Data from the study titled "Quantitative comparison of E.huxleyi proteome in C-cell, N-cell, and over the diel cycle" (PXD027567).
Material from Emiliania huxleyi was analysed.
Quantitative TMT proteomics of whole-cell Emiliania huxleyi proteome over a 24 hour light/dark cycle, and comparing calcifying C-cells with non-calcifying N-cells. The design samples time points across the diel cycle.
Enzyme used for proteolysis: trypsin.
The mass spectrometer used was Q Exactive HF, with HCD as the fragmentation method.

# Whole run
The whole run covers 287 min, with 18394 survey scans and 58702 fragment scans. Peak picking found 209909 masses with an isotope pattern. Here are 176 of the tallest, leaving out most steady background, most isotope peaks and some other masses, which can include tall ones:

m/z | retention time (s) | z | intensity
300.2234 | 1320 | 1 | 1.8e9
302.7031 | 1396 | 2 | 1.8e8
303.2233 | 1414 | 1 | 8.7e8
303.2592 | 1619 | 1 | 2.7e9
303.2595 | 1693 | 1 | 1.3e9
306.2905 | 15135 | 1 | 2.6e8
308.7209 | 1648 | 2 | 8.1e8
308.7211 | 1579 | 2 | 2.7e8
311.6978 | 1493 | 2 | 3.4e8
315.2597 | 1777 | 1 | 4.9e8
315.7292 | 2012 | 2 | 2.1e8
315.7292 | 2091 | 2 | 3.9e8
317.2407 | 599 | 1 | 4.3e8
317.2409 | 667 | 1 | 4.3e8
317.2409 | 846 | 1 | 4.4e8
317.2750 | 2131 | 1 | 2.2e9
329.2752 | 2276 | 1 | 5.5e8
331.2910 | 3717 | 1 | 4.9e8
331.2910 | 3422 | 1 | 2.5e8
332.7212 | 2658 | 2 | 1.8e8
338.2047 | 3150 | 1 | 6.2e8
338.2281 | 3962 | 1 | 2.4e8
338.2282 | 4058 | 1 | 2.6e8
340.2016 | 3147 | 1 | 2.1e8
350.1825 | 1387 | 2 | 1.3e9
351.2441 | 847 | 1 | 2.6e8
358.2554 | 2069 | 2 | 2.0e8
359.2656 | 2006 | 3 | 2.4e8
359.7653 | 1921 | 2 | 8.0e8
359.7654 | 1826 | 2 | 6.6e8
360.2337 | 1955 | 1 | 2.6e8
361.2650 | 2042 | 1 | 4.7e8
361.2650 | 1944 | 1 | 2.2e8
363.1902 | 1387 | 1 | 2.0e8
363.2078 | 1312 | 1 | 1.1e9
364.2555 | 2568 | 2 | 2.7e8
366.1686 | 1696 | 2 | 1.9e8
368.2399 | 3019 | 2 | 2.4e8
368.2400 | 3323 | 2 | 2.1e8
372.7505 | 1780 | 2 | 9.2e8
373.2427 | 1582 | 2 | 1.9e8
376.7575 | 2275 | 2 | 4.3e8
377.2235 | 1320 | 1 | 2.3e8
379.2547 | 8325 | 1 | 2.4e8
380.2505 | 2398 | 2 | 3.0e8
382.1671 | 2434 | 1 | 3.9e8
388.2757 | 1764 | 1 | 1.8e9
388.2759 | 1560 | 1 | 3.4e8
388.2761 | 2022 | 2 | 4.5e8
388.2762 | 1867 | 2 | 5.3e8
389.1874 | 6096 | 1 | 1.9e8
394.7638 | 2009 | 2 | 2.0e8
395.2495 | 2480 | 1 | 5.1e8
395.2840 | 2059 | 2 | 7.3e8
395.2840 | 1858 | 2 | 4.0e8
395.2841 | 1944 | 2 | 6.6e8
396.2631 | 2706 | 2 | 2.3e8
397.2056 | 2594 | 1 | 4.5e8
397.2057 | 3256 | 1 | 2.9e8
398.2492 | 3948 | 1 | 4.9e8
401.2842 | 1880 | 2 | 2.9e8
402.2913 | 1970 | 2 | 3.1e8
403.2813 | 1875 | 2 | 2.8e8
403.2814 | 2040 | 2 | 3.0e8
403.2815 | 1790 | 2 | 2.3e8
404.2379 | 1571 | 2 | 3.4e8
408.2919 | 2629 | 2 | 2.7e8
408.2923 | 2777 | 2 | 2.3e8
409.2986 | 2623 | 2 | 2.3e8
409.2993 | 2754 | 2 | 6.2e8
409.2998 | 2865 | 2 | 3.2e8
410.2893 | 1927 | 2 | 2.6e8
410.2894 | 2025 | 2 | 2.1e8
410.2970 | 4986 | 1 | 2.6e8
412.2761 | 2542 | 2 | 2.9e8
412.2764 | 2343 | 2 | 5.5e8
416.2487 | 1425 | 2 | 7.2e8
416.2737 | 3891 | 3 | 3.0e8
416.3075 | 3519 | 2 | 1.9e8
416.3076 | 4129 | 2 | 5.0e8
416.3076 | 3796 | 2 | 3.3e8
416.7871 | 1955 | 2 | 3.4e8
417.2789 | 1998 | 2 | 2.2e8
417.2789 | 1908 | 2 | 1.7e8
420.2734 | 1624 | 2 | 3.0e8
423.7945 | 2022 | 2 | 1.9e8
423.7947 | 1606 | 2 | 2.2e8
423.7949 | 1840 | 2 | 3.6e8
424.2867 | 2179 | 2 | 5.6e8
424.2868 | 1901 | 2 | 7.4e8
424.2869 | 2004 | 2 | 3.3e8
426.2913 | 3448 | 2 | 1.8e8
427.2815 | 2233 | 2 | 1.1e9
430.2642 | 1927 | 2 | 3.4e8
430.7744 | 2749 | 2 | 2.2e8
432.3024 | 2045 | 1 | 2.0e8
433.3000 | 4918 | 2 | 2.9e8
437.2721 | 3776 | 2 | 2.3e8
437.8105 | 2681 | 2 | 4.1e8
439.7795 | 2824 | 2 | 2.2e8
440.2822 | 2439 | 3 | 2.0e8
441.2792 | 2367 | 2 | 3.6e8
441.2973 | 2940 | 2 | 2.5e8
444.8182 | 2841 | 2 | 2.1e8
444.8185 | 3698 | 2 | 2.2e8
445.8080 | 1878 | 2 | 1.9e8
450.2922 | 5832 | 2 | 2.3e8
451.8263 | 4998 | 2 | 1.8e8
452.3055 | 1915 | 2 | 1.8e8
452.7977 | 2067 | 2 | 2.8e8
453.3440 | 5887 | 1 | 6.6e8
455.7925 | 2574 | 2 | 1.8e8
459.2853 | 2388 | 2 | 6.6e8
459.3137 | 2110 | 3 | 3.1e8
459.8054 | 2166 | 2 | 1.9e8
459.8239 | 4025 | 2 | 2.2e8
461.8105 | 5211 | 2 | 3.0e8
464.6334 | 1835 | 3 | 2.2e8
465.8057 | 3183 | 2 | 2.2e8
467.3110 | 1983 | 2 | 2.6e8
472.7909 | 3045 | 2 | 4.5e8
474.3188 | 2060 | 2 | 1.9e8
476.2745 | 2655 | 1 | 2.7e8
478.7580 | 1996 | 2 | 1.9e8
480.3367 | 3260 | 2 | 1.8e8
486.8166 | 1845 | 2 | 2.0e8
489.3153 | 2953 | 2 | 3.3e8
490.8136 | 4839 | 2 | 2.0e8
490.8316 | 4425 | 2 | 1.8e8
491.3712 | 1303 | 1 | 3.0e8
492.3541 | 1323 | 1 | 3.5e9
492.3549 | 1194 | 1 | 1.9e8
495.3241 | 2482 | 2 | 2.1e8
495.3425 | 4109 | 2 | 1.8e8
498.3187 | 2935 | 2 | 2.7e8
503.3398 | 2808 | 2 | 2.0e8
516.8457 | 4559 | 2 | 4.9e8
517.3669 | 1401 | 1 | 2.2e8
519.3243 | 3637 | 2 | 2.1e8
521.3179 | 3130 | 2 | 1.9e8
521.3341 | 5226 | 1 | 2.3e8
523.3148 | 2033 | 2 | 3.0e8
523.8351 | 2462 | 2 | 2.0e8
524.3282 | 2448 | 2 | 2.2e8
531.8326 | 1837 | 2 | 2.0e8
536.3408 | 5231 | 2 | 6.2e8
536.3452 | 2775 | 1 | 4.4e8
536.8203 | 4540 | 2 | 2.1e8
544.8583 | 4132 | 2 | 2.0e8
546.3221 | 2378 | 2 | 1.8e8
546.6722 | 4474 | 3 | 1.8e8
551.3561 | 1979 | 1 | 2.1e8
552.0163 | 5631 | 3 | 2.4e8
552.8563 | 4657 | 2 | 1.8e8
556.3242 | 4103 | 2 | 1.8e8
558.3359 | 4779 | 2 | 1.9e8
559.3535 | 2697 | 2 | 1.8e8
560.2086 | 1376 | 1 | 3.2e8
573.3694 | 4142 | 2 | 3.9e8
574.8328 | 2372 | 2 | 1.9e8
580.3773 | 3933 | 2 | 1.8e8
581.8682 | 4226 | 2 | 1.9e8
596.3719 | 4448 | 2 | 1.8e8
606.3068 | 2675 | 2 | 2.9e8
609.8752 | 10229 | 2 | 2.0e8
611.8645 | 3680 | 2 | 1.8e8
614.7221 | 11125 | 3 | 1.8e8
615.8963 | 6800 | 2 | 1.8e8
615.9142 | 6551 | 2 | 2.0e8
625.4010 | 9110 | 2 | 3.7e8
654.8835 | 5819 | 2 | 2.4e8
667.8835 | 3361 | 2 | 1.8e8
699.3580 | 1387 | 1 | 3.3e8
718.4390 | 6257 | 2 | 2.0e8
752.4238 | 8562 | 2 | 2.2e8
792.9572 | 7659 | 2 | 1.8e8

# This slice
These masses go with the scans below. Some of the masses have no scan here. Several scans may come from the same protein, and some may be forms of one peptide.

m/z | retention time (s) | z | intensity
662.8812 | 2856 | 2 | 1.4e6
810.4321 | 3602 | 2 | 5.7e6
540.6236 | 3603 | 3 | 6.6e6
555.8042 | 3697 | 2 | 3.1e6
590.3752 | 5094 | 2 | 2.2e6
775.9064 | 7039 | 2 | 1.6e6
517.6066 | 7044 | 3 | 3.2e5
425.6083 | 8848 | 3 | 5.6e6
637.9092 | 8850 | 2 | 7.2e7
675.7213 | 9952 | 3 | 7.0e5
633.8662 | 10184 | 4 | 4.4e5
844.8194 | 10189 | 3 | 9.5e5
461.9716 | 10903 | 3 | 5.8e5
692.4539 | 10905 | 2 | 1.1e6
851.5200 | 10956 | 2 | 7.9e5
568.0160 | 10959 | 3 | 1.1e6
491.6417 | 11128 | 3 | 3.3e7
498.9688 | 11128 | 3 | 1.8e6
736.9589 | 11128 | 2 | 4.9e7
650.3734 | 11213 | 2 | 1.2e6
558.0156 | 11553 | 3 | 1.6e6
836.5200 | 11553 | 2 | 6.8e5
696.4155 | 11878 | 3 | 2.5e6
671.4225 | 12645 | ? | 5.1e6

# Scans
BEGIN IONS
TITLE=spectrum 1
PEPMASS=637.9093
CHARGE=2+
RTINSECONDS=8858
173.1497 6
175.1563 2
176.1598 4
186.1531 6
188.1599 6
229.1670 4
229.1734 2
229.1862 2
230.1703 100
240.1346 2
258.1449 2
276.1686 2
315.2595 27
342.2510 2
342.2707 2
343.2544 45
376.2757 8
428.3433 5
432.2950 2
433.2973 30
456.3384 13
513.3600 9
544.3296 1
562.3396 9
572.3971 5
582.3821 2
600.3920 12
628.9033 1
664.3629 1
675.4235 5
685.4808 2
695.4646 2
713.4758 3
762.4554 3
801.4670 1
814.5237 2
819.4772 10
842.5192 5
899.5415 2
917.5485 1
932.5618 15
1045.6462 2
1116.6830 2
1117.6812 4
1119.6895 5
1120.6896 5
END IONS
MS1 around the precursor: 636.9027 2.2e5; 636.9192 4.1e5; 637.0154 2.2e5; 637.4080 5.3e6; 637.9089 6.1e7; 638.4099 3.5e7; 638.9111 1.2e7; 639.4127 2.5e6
Assignment: (tmt)-LLGSLEGK(tmt), 99%
From: Uncharacterized protein (EHUX00137_LOCUS24345, A0A7S3SPN3)
Fragment annotation: 230.17 whole tag | 240.13 internal LGS-H2O | 258.14 internal LGS | 315.26 a1 | 343.25 b1 | 376.28 y1 | 428.34 a2 | 433.30 y2 | 456.34 b2 | 513.36 b3 | 544.33 y3-H2O | 562.34 y3 | 572.40 a4 | 582.38 b4-H2O | 600.39 b4 | 628.90 p-H2O(2+) | 675.42 y4 | 685.48 a5 | 695.46 b5-H2O | 713.48 b5 | 762.46 y5 | 801.47 y6-H2O | 814.52 a6 | 819.48 y6 | 842.52 b6 | 899.54 b7 | 932.56 y7

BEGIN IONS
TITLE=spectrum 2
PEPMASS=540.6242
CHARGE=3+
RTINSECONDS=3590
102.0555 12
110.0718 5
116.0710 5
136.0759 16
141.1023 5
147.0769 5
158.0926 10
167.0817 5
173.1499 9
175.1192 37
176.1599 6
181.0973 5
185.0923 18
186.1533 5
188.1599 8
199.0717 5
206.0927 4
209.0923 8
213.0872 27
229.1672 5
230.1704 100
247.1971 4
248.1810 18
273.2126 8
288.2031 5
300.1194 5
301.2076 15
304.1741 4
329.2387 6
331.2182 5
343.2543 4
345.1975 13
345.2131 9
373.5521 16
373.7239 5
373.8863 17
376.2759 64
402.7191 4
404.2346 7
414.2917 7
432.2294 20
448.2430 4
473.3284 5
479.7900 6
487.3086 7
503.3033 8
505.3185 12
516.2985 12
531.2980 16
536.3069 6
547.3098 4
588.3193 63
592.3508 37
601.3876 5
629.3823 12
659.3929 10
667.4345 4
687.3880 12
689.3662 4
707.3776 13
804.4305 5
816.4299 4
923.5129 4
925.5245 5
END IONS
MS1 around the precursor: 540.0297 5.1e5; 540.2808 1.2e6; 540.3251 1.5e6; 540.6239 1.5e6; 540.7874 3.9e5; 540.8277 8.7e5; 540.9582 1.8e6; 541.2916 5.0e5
Assignment: (tmt)-DSVGVEPDSEK(tmt), 99%
From: Uncharacterized protein (EHUX00137_LOCUS24345, A0A7S3SPN3)
Fragment annotation: 102.06 imm(E) | 230.17 whole tag | 300.12 internal PDS | 345.20 b1 | 376.28 y1 | 402.72 y5(2+) | 404.23 a2 | 432.23 b2 | 487.31 y2-H2O | 503.30 a3 | 505.32 y2 | 531.30 b3 | 588.32 b4 | 592.35 y3 | 659.39 a5 | 687.39 b5 | 689.37 y4-H2O | 707.38 y4 | 804.43 y5 | 816.43 b6

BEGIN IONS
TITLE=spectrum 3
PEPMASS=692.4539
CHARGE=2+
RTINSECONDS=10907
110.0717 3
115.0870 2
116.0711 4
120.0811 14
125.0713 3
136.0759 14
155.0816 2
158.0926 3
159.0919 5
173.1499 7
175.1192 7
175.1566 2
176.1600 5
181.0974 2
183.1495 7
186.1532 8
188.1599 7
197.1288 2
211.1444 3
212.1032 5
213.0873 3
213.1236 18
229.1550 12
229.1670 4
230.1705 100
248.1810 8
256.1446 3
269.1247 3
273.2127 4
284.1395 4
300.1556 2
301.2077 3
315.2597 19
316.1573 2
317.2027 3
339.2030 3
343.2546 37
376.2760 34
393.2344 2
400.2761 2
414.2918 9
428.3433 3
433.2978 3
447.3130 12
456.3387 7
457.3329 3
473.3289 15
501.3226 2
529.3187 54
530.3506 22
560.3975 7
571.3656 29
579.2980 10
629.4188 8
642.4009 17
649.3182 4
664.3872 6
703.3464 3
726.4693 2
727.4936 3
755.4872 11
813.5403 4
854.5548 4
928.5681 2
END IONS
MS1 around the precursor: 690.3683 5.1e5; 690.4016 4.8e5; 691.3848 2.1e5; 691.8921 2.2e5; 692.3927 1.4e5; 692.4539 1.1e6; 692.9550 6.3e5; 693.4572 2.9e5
Assignment: (tmt)-LIDALVGPK(tmt), 99%
From: Uncharacterized protein (EMIHUDRAFT_469110, R1EXN3)
Fragment annotation: 230.17 whole tag | 300.16 internal IDA | 315.26 a1 | 343.25 b1 | 376.28 y1 | 428.34 a2 | 456.34 b2 | 473.33 y2 | 530.35 y3 | 571.37 b3 | 629.42 y4 | 642.40 b4 | 727.49 a5 | 755.49 b5 | 813.54 y6 | 854.55 b6 | 928.57 y7

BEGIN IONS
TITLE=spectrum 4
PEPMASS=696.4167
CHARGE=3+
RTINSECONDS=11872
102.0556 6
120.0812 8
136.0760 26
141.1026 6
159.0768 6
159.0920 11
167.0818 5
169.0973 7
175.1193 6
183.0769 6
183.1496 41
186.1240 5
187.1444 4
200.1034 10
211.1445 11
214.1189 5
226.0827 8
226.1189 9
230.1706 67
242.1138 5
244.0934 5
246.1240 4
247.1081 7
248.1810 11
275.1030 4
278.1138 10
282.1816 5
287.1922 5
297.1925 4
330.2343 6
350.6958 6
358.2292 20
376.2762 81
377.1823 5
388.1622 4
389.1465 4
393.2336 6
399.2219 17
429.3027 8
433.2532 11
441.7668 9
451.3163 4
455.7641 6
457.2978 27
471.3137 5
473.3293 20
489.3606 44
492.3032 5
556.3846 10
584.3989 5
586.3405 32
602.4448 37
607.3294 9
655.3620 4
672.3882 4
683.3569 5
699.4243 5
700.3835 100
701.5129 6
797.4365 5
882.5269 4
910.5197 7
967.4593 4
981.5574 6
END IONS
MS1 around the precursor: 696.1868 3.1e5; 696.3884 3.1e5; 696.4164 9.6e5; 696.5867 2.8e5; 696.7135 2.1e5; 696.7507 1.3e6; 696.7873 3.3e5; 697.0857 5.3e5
Assignment: no confident match

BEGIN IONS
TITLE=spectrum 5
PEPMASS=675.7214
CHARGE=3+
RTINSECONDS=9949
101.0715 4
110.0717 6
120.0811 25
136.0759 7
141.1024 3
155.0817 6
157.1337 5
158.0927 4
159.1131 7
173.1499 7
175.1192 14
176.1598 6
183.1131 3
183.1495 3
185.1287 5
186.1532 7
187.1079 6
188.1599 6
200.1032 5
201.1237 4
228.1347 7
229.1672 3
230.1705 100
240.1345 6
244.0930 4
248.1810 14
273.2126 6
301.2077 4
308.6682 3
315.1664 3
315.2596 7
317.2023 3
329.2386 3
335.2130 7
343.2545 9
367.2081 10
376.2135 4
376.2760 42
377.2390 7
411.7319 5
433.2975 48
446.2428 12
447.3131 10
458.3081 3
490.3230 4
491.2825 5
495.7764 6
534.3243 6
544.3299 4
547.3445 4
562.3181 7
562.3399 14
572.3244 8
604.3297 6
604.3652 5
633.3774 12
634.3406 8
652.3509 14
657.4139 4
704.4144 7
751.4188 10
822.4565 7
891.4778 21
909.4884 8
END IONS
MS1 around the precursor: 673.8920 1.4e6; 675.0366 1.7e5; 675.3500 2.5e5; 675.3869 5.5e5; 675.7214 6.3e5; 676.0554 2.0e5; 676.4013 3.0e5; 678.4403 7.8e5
Assignment: (tmt)-YGTTVASVQALAAEGK(tmt) picked at isotope +1, 99%
From: Guanylate kinase-like domain-containing protein (EMIHUDRAFT_449943, R1F526)
Fragment annotation: 101.07 imm(Q) | 136.08 imm(Y) | 230.17 whole tag | 315.17 internal SVQ | 376.28 y1 | 433.30 y2 | 544.33 y3-H2O | 562.34 y3 | 633.38 y4 | 634.34 b4-H2O | 652.35 b4 | 704.41 y5 | 751.42 b5 | 822.46 b6 | 891.48 b7-H2O | 909.49 b7

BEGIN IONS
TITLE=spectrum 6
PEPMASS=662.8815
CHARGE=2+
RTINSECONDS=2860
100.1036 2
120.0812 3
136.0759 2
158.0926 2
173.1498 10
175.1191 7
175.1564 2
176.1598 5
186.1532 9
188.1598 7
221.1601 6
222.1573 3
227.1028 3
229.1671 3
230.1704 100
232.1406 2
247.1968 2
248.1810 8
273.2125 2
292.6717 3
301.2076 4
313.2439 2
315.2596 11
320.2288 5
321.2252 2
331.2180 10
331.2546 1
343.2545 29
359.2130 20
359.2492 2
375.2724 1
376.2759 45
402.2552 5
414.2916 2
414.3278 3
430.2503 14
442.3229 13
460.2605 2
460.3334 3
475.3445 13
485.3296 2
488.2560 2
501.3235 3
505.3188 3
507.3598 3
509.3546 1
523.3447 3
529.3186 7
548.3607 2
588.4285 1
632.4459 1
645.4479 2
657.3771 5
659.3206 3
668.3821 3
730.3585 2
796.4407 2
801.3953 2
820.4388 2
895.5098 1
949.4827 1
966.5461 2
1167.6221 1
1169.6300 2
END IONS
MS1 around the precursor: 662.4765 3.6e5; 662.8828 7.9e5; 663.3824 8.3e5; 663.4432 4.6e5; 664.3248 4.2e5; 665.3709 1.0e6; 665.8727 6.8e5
Assignment: (tmt)-EAVQYEK(tmt), 99%
From: Uncharacterized protein (EMIHUDRAFT_469110, R1EXN3)
Fragment annotation: 136.08 imm(Y) | 230.17 whole tag | 331.22 a1 | 359.21 b1 | 359.25 y1-NH3 | 376.28 y1 | 402.26 a2 | 430.25 b2 | 501.32 a3 | 505.32 y2 | 529.32 b3 | 657.38 b4 | 668.38 y3 | 796.44 y4 | 820.44 b5 | 895.51 y5 | 949.48 b6 | 966.55 y6

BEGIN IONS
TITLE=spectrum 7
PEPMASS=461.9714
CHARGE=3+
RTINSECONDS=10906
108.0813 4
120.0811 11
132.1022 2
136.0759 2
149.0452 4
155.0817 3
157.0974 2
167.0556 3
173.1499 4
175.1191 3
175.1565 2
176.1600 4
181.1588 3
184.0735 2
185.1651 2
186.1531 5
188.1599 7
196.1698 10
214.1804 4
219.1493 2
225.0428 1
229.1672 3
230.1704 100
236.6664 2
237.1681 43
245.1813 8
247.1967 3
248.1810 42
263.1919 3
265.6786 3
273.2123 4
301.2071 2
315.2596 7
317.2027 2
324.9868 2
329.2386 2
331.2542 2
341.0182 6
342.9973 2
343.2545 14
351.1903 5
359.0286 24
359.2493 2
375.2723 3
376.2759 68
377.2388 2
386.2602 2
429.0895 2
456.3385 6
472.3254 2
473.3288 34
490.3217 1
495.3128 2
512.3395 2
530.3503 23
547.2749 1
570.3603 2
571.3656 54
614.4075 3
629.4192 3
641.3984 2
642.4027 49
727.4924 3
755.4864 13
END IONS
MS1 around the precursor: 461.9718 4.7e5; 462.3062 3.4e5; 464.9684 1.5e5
The same neutral mass as scan 3, in a different charge state and at about the same time. Recurring here: that scan's b2, b3, b4, b5, y1, y2, y3 and y4.
Assignment: (tmt)-LIDALVGPK(tmt), 99%
From: Uncharacterized protein (EMIHUDRAFT_469110, R1EXN3)
Fragment annotation: 155.08 internal GP | 157.10 internal VG | 230.17 whole tag | 237.17 y2(2+) | 265.68 y3(2+) | 315.26 a1 | 343.25 b1 | 359.25 y1-NH3 | 376.28 y1 | 456.34 b2 | 473.33 y2 | 512.34 y3-H2O | 530.35 y3 | 571.37 b3 | 614.41 a4 | 629.42 y4 | 642.40 b4 | 727.49 a5 | 755.49 b5

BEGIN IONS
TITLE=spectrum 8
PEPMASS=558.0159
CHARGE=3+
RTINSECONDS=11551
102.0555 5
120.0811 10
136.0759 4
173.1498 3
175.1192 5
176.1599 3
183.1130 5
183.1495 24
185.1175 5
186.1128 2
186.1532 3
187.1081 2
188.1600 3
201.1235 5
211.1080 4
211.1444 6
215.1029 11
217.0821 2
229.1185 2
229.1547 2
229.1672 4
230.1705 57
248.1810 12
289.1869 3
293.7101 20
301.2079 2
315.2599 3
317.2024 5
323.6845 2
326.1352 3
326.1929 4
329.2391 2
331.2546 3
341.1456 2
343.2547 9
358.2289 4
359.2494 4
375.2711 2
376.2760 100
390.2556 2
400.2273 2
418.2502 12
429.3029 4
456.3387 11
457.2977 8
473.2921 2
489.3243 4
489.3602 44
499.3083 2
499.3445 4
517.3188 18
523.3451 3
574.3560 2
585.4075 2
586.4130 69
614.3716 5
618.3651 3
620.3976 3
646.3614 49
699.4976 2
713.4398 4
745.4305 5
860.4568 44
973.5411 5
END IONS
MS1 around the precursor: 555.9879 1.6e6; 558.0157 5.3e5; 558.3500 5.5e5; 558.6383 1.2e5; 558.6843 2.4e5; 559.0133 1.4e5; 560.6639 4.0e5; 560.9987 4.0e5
Assignment: (tmt)-STVEVDLLPLK(tmt), 99%
From: Guanylate kinase-like domain-containing protein (EMIHUDRAFT_449943, R1F526)
Fragment annotation: 102.06 imm(E) | 183.11 internal TV-H2O | 183.15 internal LP-CO | 187.11 internal VD-CO | 201.12 internal TV | 211.11 internal VE-H2O | 211.14 internal LP | 215.10 internal VD | 229.12 internal VE | 230.17 whole tag | 293.71 y3(2+) | 317.20 b1 | 359.25 y1-NH3 | 376.28 y1 | 390.26 a2 | 418.25 b2 | 489.32 a3 | 489.36 y2 | 499.31 b3-H2O | 517.32 b3 | 586.41 y3 | 618.37 a4 | 646.36 b4 | 699.50 y4 | 745.43 b5 | 860.46 b6 | 973.54 b7

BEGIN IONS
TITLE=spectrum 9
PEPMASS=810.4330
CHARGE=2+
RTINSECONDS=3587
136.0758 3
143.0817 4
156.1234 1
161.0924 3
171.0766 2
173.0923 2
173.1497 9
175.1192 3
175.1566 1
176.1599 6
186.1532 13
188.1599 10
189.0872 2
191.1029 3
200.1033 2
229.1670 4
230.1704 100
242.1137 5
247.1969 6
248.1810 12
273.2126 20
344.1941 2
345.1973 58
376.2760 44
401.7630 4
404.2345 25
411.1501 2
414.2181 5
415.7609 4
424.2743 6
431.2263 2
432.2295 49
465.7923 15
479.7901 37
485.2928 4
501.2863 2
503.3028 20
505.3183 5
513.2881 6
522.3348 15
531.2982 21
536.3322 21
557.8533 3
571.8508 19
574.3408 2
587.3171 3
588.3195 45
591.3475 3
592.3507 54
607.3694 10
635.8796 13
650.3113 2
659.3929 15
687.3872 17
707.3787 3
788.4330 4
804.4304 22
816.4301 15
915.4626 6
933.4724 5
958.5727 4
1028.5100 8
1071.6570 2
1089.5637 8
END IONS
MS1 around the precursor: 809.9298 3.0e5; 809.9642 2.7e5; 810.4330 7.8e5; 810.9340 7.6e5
Same neutral mass as scan 2, at another charge and at about the same time. Shared peaks include that scan's b4, b5, b6, y1, y2, y3, y4 and y5.
Assignment: (tmt)-DSVGVEPDSEK(tmt), 99%
From: Uncharacterized protein (EHUX00137_LOCUS24345, A0A7S3SPN3)
Fragment annotation: 230.17 whole tag | 345.20 b1 | 376.28 y1 | 404.23 a2 | 414.22 b2-H2O | 432.23 b2 | 503.30 a3 | 505.32 y2 | 513.29 b3-H2O | 531.30 b3 | 574.34 y3-H2O | 588.32 b4 | 592.35 y3 | 659.39 a5 | 687.39 b5 | 707.38 y4 | 788.43 a6 | 804.43 y5 | 816.43 b6 | 915.46 y6-H2O | 933.47 y6 | 1028.51 b8 | 1089.56 y8

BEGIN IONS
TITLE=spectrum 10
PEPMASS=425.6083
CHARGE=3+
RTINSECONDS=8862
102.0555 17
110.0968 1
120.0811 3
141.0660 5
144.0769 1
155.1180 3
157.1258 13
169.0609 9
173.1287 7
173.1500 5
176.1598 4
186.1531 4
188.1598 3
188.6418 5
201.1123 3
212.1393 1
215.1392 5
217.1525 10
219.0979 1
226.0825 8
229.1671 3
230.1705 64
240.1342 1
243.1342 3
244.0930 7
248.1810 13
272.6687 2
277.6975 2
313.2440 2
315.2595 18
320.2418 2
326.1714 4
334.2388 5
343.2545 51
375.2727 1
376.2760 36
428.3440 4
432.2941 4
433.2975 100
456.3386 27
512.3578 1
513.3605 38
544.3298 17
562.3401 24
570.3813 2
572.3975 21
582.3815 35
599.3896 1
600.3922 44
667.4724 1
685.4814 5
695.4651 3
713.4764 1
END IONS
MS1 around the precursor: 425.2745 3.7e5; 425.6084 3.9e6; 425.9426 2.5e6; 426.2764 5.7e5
The same neutral mass as scan 1, in a different charge state and at about the same time. Shared peaks include that scan's b1, b2, b3, b4, b5, y1, y2 and y3.
Assignment: (tmt)-LLGSLEGK(tmt), 99%
From: Uncharacterized protein (EHUX00137_LOCUS24345, A0A7S3SPN3)
Fragment annotation: 102.06 imm(E) | 188.64 y1(2+) | 215.14 internal LE-CO | 217.15 y2(2+) | 230.17 whole tag | 243.13 internal LE | 272.67 y3-H2O(2+) | 315.26 a1 | 343.25 b1 | 376.28 y1 | 428.34 a2 | 433.30 y2 | 456.34 b2 | 513.36 b3 | 544.33 y3-H2O | 562.34 y3 | 572.40 a4 | 582.38 b4-H2O | 600.39 b4 | 685.48 a5 | 695.47 b5-H2O | 713.48 b5

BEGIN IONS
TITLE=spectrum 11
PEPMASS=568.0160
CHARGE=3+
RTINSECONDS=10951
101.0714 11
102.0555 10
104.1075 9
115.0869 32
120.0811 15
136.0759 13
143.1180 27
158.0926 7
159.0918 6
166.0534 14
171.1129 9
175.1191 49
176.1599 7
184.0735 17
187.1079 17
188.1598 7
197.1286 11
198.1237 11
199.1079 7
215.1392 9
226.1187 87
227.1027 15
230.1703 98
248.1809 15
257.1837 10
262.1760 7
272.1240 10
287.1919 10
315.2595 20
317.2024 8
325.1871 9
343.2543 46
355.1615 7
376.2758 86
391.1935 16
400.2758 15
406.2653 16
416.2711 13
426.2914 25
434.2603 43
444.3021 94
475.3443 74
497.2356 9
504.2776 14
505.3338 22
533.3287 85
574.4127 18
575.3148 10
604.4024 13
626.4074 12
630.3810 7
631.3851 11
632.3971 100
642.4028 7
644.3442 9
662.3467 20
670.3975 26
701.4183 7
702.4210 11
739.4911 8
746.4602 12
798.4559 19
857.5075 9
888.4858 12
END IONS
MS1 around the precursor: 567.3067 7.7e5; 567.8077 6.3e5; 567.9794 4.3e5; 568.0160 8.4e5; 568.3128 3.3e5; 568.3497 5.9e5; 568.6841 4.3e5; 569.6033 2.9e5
Assignment: (tmt)-GFVVPQVGDVVK(tmt), 99%
From: Guanylate kinase-like domain-containing protein (EMIHUDRAFT_449943, R1F526)
Fragment annotation: 101.07 imm(Q) | 120.08 imm(F) | 230.17 whole tag | 272.12 internal VGD | 287.19 b1 | 325.19 internal VPQ | 376.28 y1 | 406.27 a2 | 434.26 b2 | 475.34 y2 | 497.24 internal PQVGD | 505.33 a3 | 533.33 b3 | 574.41 y3 | 604.40 a4 | 632.40 b4 | 746.46 y5 | 857.51 b6

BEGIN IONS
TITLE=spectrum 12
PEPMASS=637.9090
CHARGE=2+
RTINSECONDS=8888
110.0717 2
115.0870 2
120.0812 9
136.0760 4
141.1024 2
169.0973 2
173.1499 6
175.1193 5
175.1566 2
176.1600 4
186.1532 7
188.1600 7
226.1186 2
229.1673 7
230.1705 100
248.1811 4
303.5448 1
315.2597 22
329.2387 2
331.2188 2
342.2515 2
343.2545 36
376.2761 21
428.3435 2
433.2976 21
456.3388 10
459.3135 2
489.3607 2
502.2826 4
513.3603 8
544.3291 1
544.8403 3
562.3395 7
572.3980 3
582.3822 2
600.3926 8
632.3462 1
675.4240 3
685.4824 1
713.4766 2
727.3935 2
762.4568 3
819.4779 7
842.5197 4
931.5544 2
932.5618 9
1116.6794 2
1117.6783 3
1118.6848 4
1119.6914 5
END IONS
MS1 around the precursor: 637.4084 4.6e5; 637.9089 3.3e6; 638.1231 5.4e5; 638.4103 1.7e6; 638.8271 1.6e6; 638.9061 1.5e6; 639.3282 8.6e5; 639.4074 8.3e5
Same neutral mass as scan 10, at another charge and at about the same time. The peaks in common include scan 10's b1, b2, b3, b4, b5, y1, y2 and y3.
Assignment: (tmt)-LLGSLEGK(tmt), 99%
From: Uncharacterized protein (EHUX00137_LOCUS24345, A0A7S3SPN3)
Fragment annotation: 230.17 whole tag | 315.26 a1 | 343.25 b1 | 376.28 y1 | 428.34 a2 | 433.30 y2 | 456.34 b2 | 513.36 b3 | 544.33 y3-H2O | 562.34 y3 | 572.40 a4 | 582.38 b4-H2O | 600.39 b4 | 675.42 y4 | 685.48 a5 | 713.48 b5 | 762.46 y5 | 819.48 y6 | 842.52 b6 | 932.56 y7

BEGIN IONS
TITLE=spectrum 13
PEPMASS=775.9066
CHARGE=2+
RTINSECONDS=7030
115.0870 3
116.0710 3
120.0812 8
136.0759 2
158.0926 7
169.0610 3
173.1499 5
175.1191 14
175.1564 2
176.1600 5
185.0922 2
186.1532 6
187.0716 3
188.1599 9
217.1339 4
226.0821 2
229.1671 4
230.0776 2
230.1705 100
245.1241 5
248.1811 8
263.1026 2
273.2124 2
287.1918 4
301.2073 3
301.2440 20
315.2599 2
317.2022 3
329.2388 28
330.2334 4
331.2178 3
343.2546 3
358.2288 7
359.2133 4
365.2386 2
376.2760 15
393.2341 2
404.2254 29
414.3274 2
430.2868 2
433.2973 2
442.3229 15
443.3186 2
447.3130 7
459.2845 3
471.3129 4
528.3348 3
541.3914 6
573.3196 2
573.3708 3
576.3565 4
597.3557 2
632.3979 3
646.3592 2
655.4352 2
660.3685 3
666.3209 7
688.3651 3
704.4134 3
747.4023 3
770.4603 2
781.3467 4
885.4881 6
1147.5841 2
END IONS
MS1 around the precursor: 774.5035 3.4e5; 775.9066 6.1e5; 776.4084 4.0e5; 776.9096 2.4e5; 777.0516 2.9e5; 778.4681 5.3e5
Assignment: (tmt)-VIVNDDFDAASR, 99%
From: Guanylate kinase-like domain-containing protein (EMIHUDRAFT_449943, R1F526)
Fragment annotation: 120.08 imm(F) | 158.09 y1-NH3 | 175.12 y1 | 230.17 whole tag | 245.12 y2-NH3 | 301.24 a1 | 329.24 b1 | 404.23 y4 | 414.33 a2 | 442.32 b2 | 541.39 b3 | 655.44 b4 | 666.32 y6 | 770.46 b5 | 781.35 y7 | 885.49 b6 | 1147.58 b8

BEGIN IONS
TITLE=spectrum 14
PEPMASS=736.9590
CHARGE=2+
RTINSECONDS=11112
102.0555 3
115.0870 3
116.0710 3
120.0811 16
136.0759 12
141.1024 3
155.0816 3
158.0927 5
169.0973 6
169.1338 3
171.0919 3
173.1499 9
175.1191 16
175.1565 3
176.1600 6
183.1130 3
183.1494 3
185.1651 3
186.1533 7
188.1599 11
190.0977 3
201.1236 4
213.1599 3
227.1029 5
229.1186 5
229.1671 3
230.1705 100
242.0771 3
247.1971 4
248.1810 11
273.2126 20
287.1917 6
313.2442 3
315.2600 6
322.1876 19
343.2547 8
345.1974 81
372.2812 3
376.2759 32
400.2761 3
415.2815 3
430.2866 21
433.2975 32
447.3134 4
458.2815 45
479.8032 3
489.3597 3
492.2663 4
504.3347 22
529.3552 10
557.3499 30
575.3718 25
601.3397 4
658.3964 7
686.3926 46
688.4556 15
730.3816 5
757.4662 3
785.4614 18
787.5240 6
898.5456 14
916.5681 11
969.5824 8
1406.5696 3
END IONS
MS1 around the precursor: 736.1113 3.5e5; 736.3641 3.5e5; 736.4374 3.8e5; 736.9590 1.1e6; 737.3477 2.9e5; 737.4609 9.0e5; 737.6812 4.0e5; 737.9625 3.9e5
Assignment: (tmt)-DLVEVLAAGK(tmt), 99%
From: Uncharacterized protein (EHUX00137_LOCUS24345, A0A7S3SPN3)
Fragment annotation: 102.06 imm(E) | 185.17 internal LV-CO | 201.12 internal VE-CO | 213.16 internal LV | 229.12 internal VE | 230.17 whole tag | 345.20 b1 | 376.28 y1 | 430.29 a2 | 433.30 y2 | 458.28 b2 | 504.33 y3 | 529.36 a3 | 557.35 b3 | 575.37 y4 | 658.40 a4 | 686.39 b4 | 688.46 y5 | 757.47 a5 | 785.46 b5 | 787.52 y6 | 898.55 b6 | 916.57 y7 | 969.58 b7

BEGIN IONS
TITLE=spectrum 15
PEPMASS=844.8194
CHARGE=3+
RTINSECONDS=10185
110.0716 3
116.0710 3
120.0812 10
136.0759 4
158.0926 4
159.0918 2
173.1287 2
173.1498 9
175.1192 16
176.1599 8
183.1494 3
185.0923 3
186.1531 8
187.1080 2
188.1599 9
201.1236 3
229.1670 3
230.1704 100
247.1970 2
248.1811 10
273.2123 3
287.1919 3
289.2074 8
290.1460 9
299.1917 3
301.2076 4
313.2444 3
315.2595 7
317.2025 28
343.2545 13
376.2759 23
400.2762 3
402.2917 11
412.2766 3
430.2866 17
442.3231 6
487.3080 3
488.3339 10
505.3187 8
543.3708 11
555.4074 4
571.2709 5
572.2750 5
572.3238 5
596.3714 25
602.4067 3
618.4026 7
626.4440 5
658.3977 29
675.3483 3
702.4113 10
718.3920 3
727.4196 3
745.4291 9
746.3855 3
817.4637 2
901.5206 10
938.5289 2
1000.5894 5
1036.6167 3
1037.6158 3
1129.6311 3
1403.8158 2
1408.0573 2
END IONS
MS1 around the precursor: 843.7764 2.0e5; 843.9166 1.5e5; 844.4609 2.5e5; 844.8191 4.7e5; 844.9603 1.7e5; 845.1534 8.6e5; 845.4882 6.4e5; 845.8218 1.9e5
Assignment: (tmt)-SILDSVGVEPDSEK(tmt)LEK(tmt), 99%
From: Uncharacterized protein (EHUX00137_LOCUS24345, A0A7S3SPN3)
Fragment annotation: 187.11 internal SV | 230.17 whole tag | 289.21 a1 | 317.20 b1 | 376.28 y1 | 402.29 a2 | 412.28 b2-H2O | 430.29 b2 | 487.31 y2-H2O | 488.33 y4(2+) | 505.32 y2 | 543.37 b3 | 596.37 y6(2+) | 618.40 y3 | 658.40 b4 | 702.41 y8(2+) | 727.42 b5-H2O | 745.43 b5 | 901.52 b7 | 1000.59 b8 | 1129.63 b9 | 1403.82 y8

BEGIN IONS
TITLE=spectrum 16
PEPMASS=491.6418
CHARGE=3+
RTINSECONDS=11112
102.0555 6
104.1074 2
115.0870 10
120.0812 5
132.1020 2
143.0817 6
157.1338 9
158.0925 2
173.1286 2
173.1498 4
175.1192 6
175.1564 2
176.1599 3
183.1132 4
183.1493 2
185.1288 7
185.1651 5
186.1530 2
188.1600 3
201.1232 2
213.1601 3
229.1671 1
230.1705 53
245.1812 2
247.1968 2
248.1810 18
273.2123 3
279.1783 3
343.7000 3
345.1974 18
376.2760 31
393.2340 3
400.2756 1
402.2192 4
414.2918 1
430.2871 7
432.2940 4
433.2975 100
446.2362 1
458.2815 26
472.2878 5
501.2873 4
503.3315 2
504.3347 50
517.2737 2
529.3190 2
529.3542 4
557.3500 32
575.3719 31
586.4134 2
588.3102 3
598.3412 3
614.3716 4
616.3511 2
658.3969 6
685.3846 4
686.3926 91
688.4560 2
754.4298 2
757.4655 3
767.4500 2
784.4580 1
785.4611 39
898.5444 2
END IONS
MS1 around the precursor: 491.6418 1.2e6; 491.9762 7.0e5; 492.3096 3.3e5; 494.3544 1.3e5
Same neutral mass as scan 14, in a different charge state and at about the same time. Recurring here: that scan's b4, b5, b6, y1, y2, y3, y4 and y5.
Assignment: (tmt)-DLVEVLAAGK(tmt), 99%
From: Uncharacterized protein (EHUX00137_LOCUS24345, A0A7S3SPN3)
Fragment annotation: 102.06 imm(E) | 115.09 internal AA-CO | 143.08 internal AA | 157.13 internal LA-CO | 185.13 internal LA | 185.17 internal LV-CO | 213.16 internal LV | 230.17 whole tag | 345.20 b1 | 376.28 y1 | 430.29 a2 | 433.30 y2 | 458.28 b2 | 504.33 y3 | 529.35 a3 | 557.35 b3 | 575.37 y4 | 658.40 a4 | 686.39 b4 | 688.46 y5 | 757.47 a5 | 767.45 b5-H2O | 785.46 b5 | 898.54 b6

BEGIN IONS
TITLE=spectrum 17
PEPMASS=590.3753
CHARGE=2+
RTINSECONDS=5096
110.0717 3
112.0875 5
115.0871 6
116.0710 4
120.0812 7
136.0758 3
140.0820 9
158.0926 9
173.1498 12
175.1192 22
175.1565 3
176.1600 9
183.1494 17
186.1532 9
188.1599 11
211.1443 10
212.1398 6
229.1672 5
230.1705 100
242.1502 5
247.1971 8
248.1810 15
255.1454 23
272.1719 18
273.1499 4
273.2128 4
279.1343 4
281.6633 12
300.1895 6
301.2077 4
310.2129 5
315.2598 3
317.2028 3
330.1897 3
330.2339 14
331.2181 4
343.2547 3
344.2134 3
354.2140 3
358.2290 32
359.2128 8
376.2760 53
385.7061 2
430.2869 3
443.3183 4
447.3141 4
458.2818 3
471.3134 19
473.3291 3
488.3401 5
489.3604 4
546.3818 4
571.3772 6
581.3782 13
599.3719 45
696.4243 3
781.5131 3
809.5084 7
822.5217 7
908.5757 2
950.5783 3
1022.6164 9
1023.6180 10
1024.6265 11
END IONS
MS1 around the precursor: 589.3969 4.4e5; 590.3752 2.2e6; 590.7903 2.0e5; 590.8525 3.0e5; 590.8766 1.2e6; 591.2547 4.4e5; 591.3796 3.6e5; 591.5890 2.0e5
Assignment: (tmt)-QLQPIVPR, 99%
From: Guanylate kinase-like domain-containing protein (EMIHUDRAFT_449943, R1F526)
Fragment annotation: 112.09 imm(R-NH3) | 158.09 y1-NH3 | 175.12 y1 | 230.17 whole tag | 255.15 y2-NH3 | 272.17 y2 | 310.21 internal PIV | 330.23 a1 | 354.21 y3-NH3 | 358.23 b1 | 443.32 a2 | 471.31 b2 | 571.38 a3 | 581.38 y5 | 599.37 b3 | 696.42 b4 | 781.51 a5 | 809.51 b5 | 822.52 y7 | 908.58 b6

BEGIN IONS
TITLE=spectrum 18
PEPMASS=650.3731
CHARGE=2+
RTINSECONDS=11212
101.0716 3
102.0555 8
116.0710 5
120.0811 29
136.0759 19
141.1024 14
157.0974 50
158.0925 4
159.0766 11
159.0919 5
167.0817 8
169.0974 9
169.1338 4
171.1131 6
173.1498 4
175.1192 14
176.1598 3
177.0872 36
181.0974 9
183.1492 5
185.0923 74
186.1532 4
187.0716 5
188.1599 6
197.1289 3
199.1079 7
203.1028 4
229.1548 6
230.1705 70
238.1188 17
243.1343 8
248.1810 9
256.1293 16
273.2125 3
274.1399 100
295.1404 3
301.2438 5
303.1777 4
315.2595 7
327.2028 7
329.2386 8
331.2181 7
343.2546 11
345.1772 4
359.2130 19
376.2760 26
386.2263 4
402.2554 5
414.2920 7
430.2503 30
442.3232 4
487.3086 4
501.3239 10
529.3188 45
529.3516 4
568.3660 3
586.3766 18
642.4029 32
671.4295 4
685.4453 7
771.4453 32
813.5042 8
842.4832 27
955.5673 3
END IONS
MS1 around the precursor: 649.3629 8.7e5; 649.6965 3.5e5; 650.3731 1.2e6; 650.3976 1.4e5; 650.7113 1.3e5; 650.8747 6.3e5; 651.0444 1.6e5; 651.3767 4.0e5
Assignment: (tmt)-EAVLEALAPSA, 99%
From: Guanylate kinase-like domain-containing protein (EMIHUDRAFT_449943, R1F526)
Fragment annotation: 102.06 imm(E) | 141.10 internal AP-CO | 157.10 internal PS-CO | 159.08 y2-H2O | 167.08 internal PS-H2O | 169.10 internal AP | 171.11 internal AV | 177.09 y2 | 185.09 internal PS | 230.17 whole tag | 243.13 internal LE | 256.13 y3-H2O | 274.14 y3 | 331.22 a1 | 345.18 y4 | 359.21 b1 | 402.26 a2 | 430.25 b2 | 501.32 a3 | 529.32 b3 | 642.40 b4 | 771.45 b5 | 842.48 b6 | 955.57 b7

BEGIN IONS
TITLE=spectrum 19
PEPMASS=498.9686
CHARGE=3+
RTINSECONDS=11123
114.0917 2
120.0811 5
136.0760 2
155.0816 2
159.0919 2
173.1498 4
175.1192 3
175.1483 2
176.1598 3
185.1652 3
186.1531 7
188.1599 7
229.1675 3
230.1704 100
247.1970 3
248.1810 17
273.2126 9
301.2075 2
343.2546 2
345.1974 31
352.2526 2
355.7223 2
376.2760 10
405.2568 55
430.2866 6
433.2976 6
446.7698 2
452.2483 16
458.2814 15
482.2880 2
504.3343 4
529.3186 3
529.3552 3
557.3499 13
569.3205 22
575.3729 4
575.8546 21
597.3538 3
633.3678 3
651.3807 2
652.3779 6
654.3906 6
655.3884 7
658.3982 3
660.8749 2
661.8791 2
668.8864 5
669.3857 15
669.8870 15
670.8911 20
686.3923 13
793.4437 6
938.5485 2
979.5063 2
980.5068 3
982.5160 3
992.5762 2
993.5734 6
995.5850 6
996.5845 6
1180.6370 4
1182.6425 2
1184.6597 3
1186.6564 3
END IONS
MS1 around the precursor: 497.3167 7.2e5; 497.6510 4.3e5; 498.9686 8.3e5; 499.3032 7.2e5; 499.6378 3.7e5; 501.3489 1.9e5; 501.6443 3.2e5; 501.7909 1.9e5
Assignment: no confident match

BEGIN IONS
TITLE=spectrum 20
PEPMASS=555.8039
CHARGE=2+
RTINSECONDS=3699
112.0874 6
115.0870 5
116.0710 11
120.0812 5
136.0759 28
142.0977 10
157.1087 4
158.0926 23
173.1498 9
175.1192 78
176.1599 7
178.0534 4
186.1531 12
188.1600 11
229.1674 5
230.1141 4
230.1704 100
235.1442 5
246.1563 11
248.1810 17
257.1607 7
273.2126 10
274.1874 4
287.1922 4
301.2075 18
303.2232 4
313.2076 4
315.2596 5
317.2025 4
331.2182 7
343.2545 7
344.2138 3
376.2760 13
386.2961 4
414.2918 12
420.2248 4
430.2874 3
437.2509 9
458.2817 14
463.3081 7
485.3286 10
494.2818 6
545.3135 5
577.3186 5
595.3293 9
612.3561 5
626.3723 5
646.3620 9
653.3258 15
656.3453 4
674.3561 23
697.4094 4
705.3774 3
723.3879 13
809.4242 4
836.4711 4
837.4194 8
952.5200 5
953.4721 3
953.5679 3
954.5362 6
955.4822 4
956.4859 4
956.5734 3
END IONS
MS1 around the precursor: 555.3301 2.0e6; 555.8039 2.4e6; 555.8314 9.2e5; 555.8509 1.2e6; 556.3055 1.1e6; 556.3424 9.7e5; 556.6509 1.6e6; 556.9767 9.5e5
Assignment: (tmt)-LDSEYVR, 99%
From: Guanylate kinase-like domain-containing protein (EMIHUDRAFT_449943, R1F526)
Fragment annotation: 112.09 imm(R-NH3) | 136.08 imm(Y) | 157.11 y1-H2O | 158.09 y1-NH3 | 175.12 y1 | 230.17 whole tag | 257.16 y2-NH3 | 274.19 y2 | 315.26 a1 | 343.25 b1 | 420.22 y3-NH3 | 430.29 a2 | 437.25 y3 | 458.28 b2 | 545.31 b3 | 646.36 a4 | 653.33 y5 | 656.35 b4-H2O | 674.36 b4 | 809.42 a5 | 837.42 b5

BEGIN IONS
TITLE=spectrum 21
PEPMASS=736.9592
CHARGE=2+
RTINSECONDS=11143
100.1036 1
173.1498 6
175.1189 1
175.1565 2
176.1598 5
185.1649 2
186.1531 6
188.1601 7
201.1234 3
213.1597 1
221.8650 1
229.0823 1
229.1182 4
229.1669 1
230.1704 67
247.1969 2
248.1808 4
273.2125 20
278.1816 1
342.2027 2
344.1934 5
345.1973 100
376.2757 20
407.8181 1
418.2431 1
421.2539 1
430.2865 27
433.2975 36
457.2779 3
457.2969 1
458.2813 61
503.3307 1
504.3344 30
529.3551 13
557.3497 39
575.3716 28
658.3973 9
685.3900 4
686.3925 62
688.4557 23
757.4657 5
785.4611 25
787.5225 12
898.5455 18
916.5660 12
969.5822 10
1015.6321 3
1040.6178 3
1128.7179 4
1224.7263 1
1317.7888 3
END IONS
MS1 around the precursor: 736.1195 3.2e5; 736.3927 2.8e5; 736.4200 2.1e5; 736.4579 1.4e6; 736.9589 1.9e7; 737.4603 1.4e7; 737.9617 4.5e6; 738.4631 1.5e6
Same neutral mass as scan 16, at another charge. The peaks in common include scan 16's b4, b5, b6, y1, y2, y3, y4 and y5.
Assignment: (tmt)-DLVEVLAAGK(tmt), 99%
From: Uncharacterized protein (EHUX00137_LOCUS24345, A0A7S3SPN3)
Fragment annotation: 185.16 internal LV-CO | 201.12 internal VE-CO | 213.16 internal LV | 229.12 internal VE | 230.17 whole tag | 342.20 internal LVE | 345.20 b1 | 376.28 y1 | 430.29 a2 | 433.30 y2 | 458.28 b2 | 504.33 y3 | 529.36 a3 | 557.35 b3 | 575.37 y4 | 658.40 a4 | 686.39 b4 | 688.46 y5 | 757.47 a5 | 785.46 b5 | 787.52 y6 | 898.55 b6 | 916.57 y7 | 969.58 b7 | 1015.63 y8 | 1040.62 b8 | 1128.72 y9

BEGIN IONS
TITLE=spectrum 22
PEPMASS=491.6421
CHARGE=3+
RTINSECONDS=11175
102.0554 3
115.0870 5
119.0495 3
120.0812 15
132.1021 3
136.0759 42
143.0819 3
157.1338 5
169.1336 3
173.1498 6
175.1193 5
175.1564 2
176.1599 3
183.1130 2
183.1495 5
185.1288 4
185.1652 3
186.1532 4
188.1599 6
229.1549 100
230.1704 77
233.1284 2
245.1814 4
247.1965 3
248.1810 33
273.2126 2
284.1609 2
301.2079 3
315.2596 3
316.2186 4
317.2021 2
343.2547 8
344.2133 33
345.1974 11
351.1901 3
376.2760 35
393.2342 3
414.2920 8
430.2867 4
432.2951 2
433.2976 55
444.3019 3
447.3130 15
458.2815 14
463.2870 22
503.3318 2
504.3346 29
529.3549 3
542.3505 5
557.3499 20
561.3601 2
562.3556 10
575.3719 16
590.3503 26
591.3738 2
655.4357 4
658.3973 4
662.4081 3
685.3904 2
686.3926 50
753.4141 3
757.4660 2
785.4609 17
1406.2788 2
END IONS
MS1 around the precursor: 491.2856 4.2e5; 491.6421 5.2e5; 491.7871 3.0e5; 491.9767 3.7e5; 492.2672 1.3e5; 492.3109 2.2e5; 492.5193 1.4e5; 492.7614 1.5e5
The same neutral mass as scan 21, in a different charge state. The peaks in common include that scan's b2, b3, b4, b5, y1, y2, y3 and y4.
Assignment: (tmt)-DLVEVLAAGK(tmt), 99%
From: Uncharacterized protein (EHUX00137_LOCUS24345, A0A7S3SPN3)
Fragment annotation: 102.06 imm(E) | 230.17 whole tag | 317.20 a1 | 345.20 b1 | 376.28 y1 | 430.29 a2 | 433.30 y2 | 458.28 b2 | 504.33 y3 | 529.35 a3 | 557.35 b3 | 575.37 y4 | 658.40 a4 | 686.39 b4 | 757.47 a5 | 785.46 b5

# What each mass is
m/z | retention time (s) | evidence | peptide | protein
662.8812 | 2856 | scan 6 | (tmt)-EAVQYEK(tmt) | Uncharacterized protein (R1EXN3)
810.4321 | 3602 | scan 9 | (tmt)-DSVGVEPDSEK(tmt) | Uncharacterized protein (A0A7S3SPN3)
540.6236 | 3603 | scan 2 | (tmt)-DSVGVEPDSEK(tmt) | Uncharacterized protein (A0A7S3SPN3)
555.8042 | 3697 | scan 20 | (tmt)-LDSEYVR | Guanylate kinase-like domain-containing protein (R1F526)
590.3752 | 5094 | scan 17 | (tmt)-QLQPIVPR | Guanylate kinase-like domain-containing protein (R1F526)
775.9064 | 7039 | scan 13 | (tmt)-VIVNDDFDAASR | Guanylate kinase-like domain-containing protein (R1F526)
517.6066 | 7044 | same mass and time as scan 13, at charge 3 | (tmt)-VIVNDDFDAASR | Guanylate kinase-like domain-containing protein (R1F526)
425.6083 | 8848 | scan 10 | (tmt)-LLGSLEGK(tmt) | Uncharacterized protein (A0A7S3SPN3)
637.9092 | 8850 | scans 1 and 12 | (tmt)-LLGSLEGK(tmt) | Uncharacterized protein (A0A7S3SPN3)
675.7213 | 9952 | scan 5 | (tmt)-YGTTVASVQALAAEGK(tmt) picked at isotope +1 | Guanylate kinase-like domain-containing protein (R1F526)
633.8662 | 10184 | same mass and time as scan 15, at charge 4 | (tmt)-SILDSVGVEPDSEK(tmt)LEK(tmt) | Uncharacterized protein (A0A7S3SPN3)
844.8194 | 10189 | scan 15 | (tmt)-SILDSVGVEPDSEK(tmt)LEK(tmt) | Uncharacterized protein (A0A7S3SPN3)
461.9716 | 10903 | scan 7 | (tmt)-LIDALVGPK(tmt) | Uncharacterized protein (R1EXN3)
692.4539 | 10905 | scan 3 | (tmt)-LIDALVGPK(tmt) | Uncharacterized protein (R1EXN3)
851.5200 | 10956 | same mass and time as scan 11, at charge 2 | (tmt)-GFVVPQVGDVVK(tmt) | Guanylate kinase-like domain-containing protein (R1F526)
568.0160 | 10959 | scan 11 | (tmt)-GFVVPQVGDVVK(tmt) | Guanylate kinase-like domain-containing protein (R1F526)
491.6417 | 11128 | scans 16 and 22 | (tmt)-DLVEVLAAGK(tmt) | Uncharacterized protein (A0A7S3SPN3)
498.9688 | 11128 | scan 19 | unlabelled | -
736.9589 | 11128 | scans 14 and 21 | (tmt)-DLVEVLAAGK(tmt) | Uncharacterized protein (A0A7S3SPN3)
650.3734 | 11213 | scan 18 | (tmt)-EAVLEALAPSA | Guanylate kinase-like domain-containing protein (R1F526)
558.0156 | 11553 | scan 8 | (tmt)-STVEVDLLPLK(tmt) | Guanylate kinase-like domain-containing protein (R1F526)
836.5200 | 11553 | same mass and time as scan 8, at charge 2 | (tmt)-STVEVDLLPLK(tmt) | Guanylate kinase-like domain-containing protein (R1F526)
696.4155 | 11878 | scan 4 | unlabelled | -
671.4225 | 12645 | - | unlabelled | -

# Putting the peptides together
- Scans 1, 2, 9, 10, 12, 14, 15, 16, 21 and 22: 4 peptides of Uncharacterized protein (EHUX00137_LOCUS24345, A0A7S3SPN3). These scans cover residues 113-147 of its 181 residues.
- Scans 3, 6 and 7: 2 peptides of Uncharacterized protein (EMIHUDRAFT_469110, R1EXN3). These scans cover residues 690-696 and 706-714 of its 1022 residues.
- Scans 5, 8, 11, 13, 17, 18 and 20: 7 peptides of Guanylate kinase-like domain-containing protein (EMIHUDRAFT_449943, R1F526). These scans cover residues 51-62, 86-96, 123-129, 140-147, 391-406, 474-485 and 489-499 of its 499 residues.